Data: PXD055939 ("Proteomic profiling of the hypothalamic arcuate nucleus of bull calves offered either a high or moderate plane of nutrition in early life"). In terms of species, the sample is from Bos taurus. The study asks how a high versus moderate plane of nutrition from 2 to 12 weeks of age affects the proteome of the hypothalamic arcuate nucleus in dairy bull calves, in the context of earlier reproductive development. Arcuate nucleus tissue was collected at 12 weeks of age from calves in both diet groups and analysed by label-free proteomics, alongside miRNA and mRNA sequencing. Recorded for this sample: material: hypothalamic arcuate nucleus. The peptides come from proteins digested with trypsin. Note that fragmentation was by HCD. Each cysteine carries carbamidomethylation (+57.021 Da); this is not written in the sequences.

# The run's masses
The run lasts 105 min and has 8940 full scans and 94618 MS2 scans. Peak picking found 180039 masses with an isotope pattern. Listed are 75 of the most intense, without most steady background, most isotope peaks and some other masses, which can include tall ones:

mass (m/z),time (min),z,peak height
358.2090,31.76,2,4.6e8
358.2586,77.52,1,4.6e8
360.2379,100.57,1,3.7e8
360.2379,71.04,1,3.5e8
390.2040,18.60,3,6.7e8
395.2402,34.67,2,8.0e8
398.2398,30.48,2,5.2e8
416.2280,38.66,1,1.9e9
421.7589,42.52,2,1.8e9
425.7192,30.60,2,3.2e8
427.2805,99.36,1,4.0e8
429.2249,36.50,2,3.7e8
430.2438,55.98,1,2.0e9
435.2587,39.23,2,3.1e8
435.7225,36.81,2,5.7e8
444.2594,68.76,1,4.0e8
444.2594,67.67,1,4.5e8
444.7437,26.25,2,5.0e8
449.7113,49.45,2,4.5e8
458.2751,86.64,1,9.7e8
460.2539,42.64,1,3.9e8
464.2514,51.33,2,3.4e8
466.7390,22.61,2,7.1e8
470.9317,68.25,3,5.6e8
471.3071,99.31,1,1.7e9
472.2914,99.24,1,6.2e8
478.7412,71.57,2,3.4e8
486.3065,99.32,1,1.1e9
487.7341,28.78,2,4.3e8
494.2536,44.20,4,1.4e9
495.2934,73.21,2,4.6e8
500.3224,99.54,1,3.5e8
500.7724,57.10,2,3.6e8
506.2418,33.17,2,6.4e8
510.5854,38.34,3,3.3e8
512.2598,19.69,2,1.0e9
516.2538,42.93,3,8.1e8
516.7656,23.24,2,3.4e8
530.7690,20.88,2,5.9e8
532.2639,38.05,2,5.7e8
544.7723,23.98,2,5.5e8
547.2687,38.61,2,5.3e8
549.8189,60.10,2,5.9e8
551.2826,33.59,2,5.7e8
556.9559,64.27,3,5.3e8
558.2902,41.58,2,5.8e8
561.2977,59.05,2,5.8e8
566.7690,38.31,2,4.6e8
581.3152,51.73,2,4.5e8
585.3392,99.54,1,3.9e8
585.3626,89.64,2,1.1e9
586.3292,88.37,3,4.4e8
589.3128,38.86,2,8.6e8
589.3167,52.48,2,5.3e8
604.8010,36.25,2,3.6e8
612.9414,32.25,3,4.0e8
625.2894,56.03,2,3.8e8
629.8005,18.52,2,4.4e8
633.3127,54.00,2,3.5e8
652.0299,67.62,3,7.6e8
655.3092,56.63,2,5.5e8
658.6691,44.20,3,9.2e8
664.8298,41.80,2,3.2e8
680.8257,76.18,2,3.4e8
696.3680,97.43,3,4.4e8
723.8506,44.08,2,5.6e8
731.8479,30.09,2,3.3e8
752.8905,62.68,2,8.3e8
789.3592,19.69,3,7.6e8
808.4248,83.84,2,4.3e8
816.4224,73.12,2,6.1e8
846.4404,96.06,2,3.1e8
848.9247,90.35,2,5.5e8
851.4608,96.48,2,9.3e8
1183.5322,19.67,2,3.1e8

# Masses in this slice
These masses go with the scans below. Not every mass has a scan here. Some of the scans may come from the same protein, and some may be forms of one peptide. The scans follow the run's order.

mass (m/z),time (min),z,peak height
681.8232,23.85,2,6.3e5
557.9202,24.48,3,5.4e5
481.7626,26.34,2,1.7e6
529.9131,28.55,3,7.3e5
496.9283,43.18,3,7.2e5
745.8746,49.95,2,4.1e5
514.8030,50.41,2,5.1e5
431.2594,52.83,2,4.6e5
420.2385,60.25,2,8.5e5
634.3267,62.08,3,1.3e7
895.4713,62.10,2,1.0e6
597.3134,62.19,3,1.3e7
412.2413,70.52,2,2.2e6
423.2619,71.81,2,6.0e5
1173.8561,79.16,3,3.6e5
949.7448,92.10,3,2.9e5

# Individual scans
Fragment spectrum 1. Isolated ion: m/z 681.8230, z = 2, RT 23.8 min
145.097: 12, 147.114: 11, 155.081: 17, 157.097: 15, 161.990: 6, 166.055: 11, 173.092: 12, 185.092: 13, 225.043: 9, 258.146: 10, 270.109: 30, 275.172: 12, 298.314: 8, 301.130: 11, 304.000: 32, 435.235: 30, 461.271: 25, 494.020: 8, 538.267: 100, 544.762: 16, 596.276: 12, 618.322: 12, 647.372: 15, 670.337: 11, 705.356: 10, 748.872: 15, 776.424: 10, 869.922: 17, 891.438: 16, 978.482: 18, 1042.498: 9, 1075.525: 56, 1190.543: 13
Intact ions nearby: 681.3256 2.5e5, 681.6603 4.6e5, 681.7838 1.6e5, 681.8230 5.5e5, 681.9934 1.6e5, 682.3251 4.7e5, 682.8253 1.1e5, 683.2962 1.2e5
Explained peaks: 145.097 [a2], 147.114 [y1], 155.081 [b2-H2O], 157.097 [int(PS-CO)], 173.092 [b2], 185.092 [int(PS)], 258.146 [y2-NH3], 270.109 [b3-H2O], 275.172 [y2], 461.271 [y4], 538.267 [y10²⁺], 647.372 [y6], 776.424 [y7], 891.438 [y8], 978.482 [y9], 1075.525 [y10], 1190.543 [y11]
Rank 1: ATDPSDESVSVQK, 99%

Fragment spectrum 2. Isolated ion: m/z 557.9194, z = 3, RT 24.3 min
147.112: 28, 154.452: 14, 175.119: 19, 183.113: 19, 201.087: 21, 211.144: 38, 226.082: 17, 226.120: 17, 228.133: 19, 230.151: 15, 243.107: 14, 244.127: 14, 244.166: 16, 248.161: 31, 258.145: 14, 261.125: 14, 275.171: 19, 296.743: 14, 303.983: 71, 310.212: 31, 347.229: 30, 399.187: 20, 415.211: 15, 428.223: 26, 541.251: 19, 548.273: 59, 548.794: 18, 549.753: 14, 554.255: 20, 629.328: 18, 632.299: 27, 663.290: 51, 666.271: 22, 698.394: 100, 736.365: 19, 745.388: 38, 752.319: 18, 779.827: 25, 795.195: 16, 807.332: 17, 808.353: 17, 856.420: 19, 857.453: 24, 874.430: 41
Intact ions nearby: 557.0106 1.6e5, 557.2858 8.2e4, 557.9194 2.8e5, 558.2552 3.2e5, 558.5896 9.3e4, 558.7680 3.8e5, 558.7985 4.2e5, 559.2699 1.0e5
Explained peaks: 147.112 [y1], 228.133 [b2], 258.145 [y2-NH3], 275.171 [y2], 548.273 [y5], 663.290 [y6], 666.271 [y12²⁺], 736.365 [b6], 779.827 [y14²⁺], 807.332 [y8]
Rank 1: LNLHEEEGSN(+0.98)GSEQK, 98%

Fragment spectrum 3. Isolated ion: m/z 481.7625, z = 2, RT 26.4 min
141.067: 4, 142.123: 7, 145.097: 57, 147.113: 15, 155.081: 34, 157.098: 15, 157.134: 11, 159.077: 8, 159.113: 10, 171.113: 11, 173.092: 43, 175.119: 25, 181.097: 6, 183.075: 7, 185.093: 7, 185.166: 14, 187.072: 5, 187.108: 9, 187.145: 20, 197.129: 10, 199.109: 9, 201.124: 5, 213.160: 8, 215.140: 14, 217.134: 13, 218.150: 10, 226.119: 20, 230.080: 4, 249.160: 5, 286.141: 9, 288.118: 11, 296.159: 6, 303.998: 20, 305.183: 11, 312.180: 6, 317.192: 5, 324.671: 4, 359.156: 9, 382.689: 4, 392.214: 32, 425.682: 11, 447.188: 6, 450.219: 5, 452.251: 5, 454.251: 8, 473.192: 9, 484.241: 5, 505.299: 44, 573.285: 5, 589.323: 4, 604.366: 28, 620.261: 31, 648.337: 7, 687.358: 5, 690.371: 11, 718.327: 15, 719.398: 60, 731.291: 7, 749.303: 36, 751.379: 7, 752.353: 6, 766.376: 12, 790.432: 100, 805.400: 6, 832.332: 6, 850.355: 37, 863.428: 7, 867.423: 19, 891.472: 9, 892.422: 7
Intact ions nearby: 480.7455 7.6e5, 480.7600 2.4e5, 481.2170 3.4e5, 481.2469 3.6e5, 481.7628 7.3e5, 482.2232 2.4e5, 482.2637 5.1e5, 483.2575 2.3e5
Explained peaks: 141.067 [int(SA-H2O)], 145.097 [a2], 147.113 [y1], 155.081 [b2-H2O], 159.077 [int(SA)], 173.092 [b2], 185.166 [int(VI-CO)], 187.072 [int(AD)], 201.124 [y2-NH3], 213.160 [int(VI)], 218.150 [y2], 226.119 [b3-H2O], 286.141 [int(ADV)], 288.118 [int(TAD)], 305.183 [y3], 359.156 [b4], 392.214 [y4], 505.299 [y5], 604.366 [y6], 719.398 [y7], 790.432 [y8], 891.472 [y9]
Rank 1: ATADVISSAK, 99%

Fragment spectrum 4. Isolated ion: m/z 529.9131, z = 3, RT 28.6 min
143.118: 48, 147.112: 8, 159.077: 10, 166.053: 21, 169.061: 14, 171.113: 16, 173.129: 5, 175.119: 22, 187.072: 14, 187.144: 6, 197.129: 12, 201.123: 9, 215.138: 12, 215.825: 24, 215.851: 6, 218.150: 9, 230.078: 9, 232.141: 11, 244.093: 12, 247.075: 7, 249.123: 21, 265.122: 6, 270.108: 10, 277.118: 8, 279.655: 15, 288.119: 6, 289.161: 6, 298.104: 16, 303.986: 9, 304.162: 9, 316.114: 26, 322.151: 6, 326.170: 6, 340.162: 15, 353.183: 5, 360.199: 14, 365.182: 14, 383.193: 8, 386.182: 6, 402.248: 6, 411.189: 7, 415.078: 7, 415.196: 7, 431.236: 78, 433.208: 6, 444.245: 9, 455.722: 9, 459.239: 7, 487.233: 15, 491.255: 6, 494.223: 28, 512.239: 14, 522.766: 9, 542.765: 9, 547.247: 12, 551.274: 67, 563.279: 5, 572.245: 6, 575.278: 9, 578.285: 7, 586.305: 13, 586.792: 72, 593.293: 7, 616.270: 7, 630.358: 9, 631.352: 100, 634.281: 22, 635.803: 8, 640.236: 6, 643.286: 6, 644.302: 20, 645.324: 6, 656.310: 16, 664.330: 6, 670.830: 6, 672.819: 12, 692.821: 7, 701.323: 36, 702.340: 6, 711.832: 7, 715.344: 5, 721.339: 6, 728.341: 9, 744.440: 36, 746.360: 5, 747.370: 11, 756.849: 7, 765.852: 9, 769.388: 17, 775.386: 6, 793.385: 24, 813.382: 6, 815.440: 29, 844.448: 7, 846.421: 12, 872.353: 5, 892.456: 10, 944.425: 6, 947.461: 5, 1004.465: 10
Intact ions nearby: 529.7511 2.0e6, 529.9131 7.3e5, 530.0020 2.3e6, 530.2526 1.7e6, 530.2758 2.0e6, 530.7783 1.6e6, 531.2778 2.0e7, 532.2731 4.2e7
Explained peaks: 147.112 [y1], 201.123 [y2-NH3], 218.150 [y2], 249.123 [a2], 277.118 [b2], 444.245 [y4], 491.255 [y9²⁺], 563.279 [y11²⁺], 656.310 [y13²⁺], 711.832 [y14-H2O²⁺], 844.448 [y8]
Rank 1: FEAN(+0.98)GSHAEVTPEAK, 45%

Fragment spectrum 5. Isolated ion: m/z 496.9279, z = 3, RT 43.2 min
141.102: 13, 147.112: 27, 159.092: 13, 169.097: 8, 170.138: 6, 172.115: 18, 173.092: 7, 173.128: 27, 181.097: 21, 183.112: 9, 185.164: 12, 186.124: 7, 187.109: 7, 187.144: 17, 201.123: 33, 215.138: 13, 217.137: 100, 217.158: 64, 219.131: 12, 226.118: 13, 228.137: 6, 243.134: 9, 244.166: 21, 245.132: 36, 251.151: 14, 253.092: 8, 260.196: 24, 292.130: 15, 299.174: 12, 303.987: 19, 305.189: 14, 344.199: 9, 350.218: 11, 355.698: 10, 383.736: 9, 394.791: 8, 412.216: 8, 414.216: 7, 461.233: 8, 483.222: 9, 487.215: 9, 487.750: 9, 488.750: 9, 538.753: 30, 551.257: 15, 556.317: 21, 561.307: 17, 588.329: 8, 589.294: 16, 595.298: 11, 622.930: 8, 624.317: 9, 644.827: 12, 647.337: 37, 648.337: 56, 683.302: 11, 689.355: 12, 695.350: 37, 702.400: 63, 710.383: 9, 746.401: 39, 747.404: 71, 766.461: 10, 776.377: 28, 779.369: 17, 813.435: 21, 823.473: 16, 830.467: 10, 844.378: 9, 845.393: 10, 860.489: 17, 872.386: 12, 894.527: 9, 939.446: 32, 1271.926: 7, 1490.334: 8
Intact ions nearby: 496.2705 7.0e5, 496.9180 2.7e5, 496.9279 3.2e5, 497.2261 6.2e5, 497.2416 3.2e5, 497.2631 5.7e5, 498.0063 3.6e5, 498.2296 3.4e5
Explained peaks: 147.112 [y1], 173.128 [a2], 183.112 [b2-H2O], 201.123 [b2], 244.166 [y2], 538.753 [y10²⁺], 595.298 [y11²⁺], 644.827 [y12²⁺], 689.355 [y7], 695.350 [y13²⁺], 776.377 [y8], 939.446 [y9]
Rank 1: VTVLHYSGDVSSPK, 99%

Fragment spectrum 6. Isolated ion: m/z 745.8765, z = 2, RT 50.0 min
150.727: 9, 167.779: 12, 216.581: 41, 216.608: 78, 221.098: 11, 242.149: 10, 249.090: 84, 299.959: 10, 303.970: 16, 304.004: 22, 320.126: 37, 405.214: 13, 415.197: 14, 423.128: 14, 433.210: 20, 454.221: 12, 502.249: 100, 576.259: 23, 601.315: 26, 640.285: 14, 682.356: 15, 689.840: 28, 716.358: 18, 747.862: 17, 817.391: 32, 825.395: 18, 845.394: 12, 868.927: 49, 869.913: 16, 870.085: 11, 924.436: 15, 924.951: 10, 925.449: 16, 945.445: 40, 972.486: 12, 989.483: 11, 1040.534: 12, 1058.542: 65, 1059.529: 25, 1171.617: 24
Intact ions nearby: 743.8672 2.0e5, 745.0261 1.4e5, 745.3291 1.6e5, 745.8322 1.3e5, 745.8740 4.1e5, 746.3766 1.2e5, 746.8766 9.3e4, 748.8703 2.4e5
Explained peaks: 221.098 [a2], 242.149 [int(LQ)], 249.090 [b2], 320.126 [b3], 405.214 [a4], 415.197 [b4-H2O], 433.210 [b4], 502.249 [y4], 601.315 [y5], 817.391 [y7], 945.445 [y8], 1040.534 [y9-H2O], 1058.542 [y9], 1171.617 [y10]
Rank 1: M(+15.99)TAILQTDVPEEK, 99%

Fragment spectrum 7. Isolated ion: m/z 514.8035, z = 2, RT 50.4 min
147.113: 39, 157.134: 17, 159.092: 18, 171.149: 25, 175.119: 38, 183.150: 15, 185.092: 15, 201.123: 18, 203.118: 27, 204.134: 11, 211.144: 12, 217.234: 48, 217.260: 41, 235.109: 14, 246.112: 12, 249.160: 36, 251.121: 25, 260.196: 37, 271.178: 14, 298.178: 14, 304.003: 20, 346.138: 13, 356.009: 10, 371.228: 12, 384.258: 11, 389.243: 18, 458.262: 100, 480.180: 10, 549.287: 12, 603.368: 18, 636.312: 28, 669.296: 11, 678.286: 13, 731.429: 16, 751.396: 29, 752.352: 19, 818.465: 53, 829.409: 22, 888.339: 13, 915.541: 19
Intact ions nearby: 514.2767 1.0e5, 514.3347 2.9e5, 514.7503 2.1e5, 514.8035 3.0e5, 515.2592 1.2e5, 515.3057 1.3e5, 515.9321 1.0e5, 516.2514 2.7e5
Explained peaks: 147.113 [y1], 183.150 [a2], 211.144 [b2], 260.196 [y2], 298.178 [b3], 371.228 [y3-H2O], 389.243 [y3], 458.262 [y8²⁺], 603.368 [y5], 731.429 [y6], 751.396 [b7-H2O], 818.465 [y7]
Rank 1: LPSQTLELK, 99%

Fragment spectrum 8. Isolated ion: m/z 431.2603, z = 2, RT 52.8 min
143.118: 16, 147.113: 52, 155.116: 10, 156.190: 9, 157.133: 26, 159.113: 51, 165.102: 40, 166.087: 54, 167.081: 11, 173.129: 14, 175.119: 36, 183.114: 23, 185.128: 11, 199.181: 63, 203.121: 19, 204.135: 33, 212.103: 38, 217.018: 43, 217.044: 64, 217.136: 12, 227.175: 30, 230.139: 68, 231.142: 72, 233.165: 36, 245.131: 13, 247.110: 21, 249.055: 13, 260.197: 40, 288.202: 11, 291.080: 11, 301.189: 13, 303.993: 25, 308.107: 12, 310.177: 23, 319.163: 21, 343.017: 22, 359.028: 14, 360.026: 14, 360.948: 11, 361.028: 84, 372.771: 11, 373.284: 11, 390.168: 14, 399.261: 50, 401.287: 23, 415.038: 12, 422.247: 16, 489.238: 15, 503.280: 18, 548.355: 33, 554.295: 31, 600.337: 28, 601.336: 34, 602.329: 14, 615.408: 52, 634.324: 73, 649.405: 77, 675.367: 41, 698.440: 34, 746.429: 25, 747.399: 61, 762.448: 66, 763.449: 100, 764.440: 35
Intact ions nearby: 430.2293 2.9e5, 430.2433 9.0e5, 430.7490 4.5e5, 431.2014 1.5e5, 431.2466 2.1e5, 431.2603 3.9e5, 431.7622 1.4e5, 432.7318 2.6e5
Explained peaks: 147.113 [y1], 183.114 [b2-CH4SO], 247.110 [b2], 260.197 [y2], 373.284 [y3], 399.261 [precursor-CH4SO²⁺], 489.238 [b4], 602.329 [b5], 615.408 [y5], 762.448 [y6]
Rank 1: VM(+15.99)ELLLK, 90%

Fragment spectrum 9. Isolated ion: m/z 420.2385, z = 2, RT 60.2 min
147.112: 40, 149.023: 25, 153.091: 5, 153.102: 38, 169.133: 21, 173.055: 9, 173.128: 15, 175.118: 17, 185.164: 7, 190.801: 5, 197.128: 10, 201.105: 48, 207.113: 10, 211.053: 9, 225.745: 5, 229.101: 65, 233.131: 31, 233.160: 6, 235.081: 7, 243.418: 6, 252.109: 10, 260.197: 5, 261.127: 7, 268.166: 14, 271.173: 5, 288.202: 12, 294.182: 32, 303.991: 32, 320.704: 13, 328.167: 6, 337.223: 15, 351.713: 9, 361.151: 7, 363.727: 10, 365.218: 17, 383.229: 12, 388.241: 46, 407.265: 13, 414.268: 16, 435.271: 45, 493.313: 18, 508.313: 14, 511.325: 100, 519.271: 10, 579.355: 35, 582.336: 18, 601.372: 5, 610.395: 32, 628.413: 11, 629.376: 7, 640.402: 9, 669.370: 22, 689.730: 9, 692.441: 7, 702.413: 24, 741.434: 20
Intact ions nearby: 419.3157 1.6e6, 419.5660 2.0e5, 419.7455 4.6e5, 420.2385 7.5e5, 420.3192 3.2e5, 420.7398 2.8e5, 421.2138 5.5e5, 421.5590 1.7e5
Explained peaks: 147.112 [y1], 197.128 [b2-CH4SO], 233.131 [a2], 261.127 [b2], 268.166 [b3-CH4SO], 294.182 [y2], 388.241 [precursor-CH4SO²⁺], 407.265 [y3], 508.313 [y4], 579.355 [y5], 692.441 [y6]
Rank 1: M(+15.99)LATLFK, 99%

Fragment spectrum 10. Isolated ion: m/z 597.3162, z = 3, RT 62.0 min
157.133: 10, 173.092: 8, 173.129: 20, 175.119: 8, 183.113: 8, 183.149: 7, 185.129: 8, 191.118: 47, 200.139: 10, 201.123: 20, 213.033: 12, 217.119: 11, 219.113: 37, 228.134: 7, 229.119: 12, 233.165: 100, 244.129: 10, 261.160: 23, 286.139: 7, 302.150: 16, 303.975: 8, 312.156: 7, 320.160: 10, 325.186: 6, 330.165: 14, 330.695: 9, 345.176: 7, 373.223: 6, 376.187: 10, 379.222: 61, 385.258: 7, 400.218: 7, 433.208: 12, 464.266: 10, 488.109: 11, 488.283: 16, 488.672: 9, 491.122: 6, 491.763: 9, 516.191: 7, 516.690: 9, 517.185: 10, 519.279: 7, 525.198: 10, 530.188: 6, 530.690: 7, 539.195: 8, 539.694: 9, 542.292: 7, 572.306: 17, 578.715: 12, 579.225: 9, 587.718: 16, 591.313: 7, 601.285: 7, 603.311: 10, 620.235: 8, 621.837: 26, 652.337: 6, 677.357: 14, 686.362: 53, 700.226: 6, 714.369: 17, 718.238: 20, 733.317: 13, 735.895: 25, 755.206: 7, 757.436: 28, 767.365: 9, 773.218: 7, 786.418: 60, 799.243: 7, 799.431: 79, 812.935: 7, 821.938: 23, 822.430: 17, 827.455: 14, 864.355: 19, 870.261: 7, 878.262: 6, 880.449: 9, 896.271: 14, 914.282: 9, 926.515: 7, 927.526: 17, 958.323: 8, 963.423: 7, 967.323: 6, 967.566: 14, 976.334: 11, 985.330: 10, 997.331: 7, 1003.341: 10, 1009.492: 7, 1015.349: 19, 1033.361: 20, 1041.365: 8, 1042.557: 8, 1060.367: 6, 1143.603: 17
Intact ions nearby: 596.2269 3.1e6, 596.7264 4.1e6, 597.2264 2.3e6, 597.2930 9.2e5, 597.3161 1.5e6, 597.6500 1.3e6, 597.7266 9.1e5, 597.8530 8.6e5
Explained peaks: 175.119 [y1], 191.118 [a2], 219.113 [b2], 302.150 [b3-H2O], 312.156 [int(PVD)], 320.160 [b3], 330.165 [int(TVE)], 345.176 [int(TDK)], 400.218 [y7²⁺], 464.266 [y8²⁺], 488.283 [y4], 572.306 [y10²⁺], 591.313 [precursor-H2O³⁺], 603.311 [y5], 621.837 [y11²⁺], 677.357 [y12-H2O²⁺], 686.362 [y12²⁺], 735.895 [y13²⁺], 786.418 [y14²⁺], 799.431 [y7], 812.935 [y15-H2O²⁺], 821.938 [y15²⁺], 927.526 [y8], 1042.557 [y9], 1143.603 [y10]
Rank 1: FATVEVTDKPVDEALR, 99%
Probable second peptide in the scan: KLEDDILVMDDQNNK [z=3] - 601.285 [b5], 714.369 [b6], 827.455 [b7], 864.355 [y7], 926.515 [b8], 963.423 [y8]

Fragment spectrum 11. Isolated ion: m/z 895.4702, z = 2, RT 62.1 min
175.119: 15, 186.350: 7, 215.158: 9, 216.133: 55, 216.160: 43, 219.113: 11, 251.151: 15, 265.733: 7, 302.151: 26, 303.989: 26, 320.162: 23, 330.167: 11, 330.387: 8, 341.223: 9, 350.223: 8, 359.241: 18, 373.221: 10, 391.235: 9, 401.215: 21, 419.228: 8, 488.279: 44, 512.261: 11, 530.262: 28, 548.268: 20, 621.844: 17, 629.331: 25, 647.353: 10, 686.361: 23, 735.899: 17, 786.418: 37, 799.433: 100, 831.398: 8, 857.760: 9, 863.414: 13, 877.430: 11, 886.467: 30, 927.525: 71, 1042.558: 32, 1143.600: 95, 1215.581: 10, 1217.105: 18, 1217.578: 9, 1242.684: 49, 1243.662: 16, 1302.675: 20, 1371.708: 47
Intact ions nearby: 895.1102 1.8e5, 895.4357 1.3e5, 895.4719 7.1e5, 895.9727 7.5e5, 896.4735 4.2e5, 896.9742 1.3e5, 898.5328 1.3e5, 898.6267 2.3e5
Same neutral mass as scan 10, in a different charge state and at about the same time. The peaks in common include scan 10's y7, y8, y9, y10, y11²⁺, y12²⁺, y13²⁺ and y14²⁺.
Explained peaks: 175.119 [y1], 219.113 [b2], 302.151 [b3-H2O], 320.162 [b3], 330.167 [int(TVE)], 359.241 [y3], 391.235 [a4], 401.215 [b4-H2O], 419.228 [b4], 488.279 [y4], 530.262 [b5-H2O], 548.268 [b5], 621.844 [y11²⁺], 629.331 [b6-H2O], 647.353 [b6], 686.361 [y12²⁺], 735.899 [y13²⁺], 786.418 [y14²⁺], 799.433 [y7], 863.414 [b8], 886.467 [precursor-H2O²⁺], 927.525 [y8], 1042.558 [y9], 1143.600 [y10], 1242.684 [y11], 1302.675 [b12], 1371.708 [y12]
Rank 1: FATVEVTDKPVDEALR, 99%

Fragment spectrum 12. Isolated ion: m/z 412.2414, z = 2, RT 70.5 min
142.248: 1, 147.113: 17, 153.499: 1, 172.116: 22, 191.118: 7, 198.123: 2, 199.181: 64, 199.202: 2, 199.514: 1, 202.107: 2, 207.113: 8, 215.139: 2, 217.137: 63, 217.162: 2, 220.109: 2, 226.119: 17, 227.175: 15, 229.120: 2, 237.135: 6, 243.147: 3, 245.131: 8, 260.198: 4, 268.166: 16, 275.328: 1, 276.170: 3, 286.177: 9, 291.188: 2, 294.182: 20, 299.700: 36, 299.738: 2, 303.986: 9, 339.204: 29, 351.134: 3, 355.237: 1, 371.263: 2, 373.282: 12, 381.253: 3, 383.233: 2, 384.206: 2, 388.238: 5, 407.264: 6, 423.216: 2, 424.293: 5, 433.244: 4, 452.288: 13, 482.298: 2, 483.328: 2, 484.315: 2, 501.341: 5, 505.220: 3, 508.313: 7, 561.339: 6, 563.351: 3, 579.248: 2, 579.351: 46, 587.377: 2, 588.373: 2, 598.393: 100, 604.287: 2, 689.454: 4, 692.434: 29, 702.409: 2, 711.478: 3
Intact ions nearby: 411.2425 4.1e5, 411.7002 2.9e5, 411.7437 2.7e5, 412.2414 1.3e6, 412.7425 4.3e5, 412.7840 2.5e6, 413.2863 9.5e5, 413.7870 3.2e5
Relative to scan 9, this peptide measures about 15.99 Da lighter. The peaks in common include scan 9's y1, y2, y3, y4, y5 and y6. Moved by the same mass: that scan's b2 to 245.131.
Explained peaks: 147.113 [y1], 217.137 [a2], 245.131 [b2], 268.166 [int(LAT-H2O)], 276.170 [y2-H2O], 286.177 [int(LAT)], 294.182 [y2], 407.264 [y3], 433.244 [int(ATLF)], 508.313 [y4], 561.339 [y5-H2O], 579.351 [y5], 692.434 [y6]
Rank 1: MLATLFK, 99%

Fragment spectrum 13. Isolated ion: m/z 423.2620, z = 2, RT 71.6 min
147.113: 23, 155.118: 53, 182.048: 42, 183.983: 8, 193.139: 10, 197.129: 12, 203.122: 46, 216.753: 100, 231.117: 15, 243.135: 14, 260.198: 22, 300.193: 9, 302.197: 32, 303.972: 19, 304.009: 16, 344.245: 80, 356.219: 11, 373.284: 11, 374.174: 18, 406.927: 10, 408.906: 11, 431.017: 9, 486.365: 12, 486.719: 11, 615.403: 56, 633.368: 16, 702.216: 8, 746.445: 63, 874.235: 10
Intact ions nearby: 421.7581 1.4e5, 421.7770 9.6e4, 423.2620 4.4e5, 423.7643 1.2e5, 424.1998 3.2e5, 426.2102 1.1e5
Against scan 8, the neutral mass is about 16.00 Da lighter. Recurring here: scan 8's y1, y2, y3 and y5. Shifted by that mass: that scan's b2 to 231.117, y6 to 746.445.
Explained peaks: 147.113 [y1], 203.122 [a2], 231.117 [b2], 260.198 [y2], 356.219 [int(ELL)], 373.284 [y3], 374.174 [int(MEL)], 486.365 [y4], 615.403 [y5], 746.445 [y6]
Rank 1: VMELLLK, 99%

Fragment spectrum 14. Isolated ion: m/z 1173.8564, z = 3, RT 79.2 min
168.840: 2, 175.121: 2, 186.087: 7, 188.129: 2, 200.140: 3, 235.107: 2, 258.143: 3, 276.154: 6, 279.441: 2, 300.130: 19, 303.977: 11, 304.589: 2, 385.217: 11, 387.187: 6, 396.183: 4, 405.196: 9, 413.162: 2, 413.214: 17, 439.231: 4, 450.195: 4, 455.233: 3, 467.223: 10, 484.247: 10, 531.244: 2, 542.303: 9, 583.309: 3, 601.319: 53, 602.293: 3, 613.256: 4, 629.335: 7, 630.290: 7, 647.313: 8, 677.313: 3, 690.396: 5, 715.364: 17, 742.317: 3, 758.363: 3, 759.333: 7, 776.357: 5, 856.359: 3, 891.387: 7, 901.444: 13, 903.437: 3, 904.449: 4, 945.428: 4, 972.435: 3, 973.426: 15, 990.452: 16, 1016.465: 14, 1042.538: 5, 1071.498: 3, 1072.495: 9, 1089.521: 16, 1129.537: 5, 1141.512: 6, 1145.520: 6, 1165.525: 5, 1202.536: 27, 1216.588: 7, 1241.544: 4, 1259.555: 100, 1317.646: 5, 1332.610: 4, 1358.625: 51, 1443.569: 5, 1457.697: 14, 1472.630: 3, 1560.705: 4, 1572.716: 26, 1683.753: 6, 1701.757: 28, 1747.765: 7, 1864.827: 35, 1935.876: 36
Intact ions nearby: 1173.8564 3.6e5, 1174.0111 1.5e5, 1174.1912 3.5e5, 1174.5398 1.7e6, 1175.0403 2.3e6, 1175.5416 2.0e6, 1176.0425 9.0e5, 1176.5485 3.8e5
Explained peaks: 175.121 [y1], 235.107 [b2], 484.247 [y9-H2O²⁺], 542.303 [y5], 629.335 [y6], 1042.538 [y10], 1216.588 [y12], 1317.646 [y13], 1472.630 [b13], 1560.705 [y15]
Rank 1: SFADENNVFHDPVDGWQNETSSGNLESPAQAR via the M+1 peak, 90%

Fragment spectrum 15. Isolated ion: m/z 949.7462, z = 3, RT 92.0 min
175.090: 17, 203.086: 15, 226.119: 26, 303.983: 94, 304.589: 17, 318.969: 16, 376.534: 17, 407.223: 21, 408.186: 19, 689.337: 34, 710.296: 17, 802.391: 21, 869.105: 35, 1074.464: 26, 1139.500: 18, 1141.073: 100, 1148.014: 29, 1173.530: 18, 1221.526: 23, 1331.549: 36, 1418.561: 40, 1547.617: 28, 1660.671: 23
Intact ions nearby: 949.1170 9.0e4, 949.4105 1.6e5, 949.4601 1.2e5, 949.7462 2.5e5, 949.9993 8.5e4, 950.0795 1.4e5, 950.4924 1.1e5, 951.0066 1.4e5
Explained peaks: 175.090 [a2], 203.086 [b2], 1074.464 [y19²⁺], 1139.500 [y20-NH3²⁺], 1148.014 [y20²⁺], 1221.526 [y21²⁺], 1331.549 [y11], 1418.561 [y12], 1547.617 [y13]
Rank 1: MADSFFGTDTILESPDDFSQHDQDK via the M+1 peak, 90%

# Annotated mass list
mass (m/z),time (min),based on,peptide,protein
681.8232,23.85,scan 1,ATDPSDESVSVQK,ANK3
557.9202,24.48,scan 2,LNLHEEEGSN(+0.98)GSEQK,ANK3
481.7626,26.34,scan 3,ATADVISSAK,ANK3
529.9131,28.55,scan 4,FEAN(+0.98)GSHAEVTPEAK (only a guess),"ANK3, if the peptide is right"
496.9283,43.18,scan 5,VTVLHYSGDVSSPK,ANK3
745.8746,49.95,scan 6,M(+15.99)TAILQTDVPEEK,ANK3
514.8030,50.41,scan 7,LPSQTLELK,ANK3
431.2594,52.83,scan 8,VM(+15.99)ELLLK,ANK3
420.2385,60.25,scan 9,M(+15.99)LATLFK,COPS4
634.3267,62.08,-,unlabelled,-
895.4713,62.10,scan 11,FATVEVTDKPVDEALR,HEBP1
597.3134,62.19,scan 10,FATVEVTDKPVDEALR,HEBP1
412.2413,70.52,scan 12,MLATLFK,COPS4
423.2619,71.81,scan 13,VMELLLK,ANK3
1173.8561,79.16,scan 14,SFADENNVFHDPVDGWQNETSSGNLESPAQAR via the M+1 peak,ANK3
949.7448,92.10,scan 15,MADSFFGTDTILESPDDFSQHDQDK via the M+1 peak,ANK3

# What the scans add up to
- Scans 1, 2, 3, 5, 6, 7, 8, 13, 14 and 15: 9 peptides of Ankyrin 3 (ANK3, A0AAA9RXF1). These scans cover residues 415-421, 1684-1693, 1915-1927, 2097-2121, 2535-2548, 2766-2778, 3432-3440, 4175-4206 and 4331-4345 of its 4367 residues. Scan 4 may belong here too.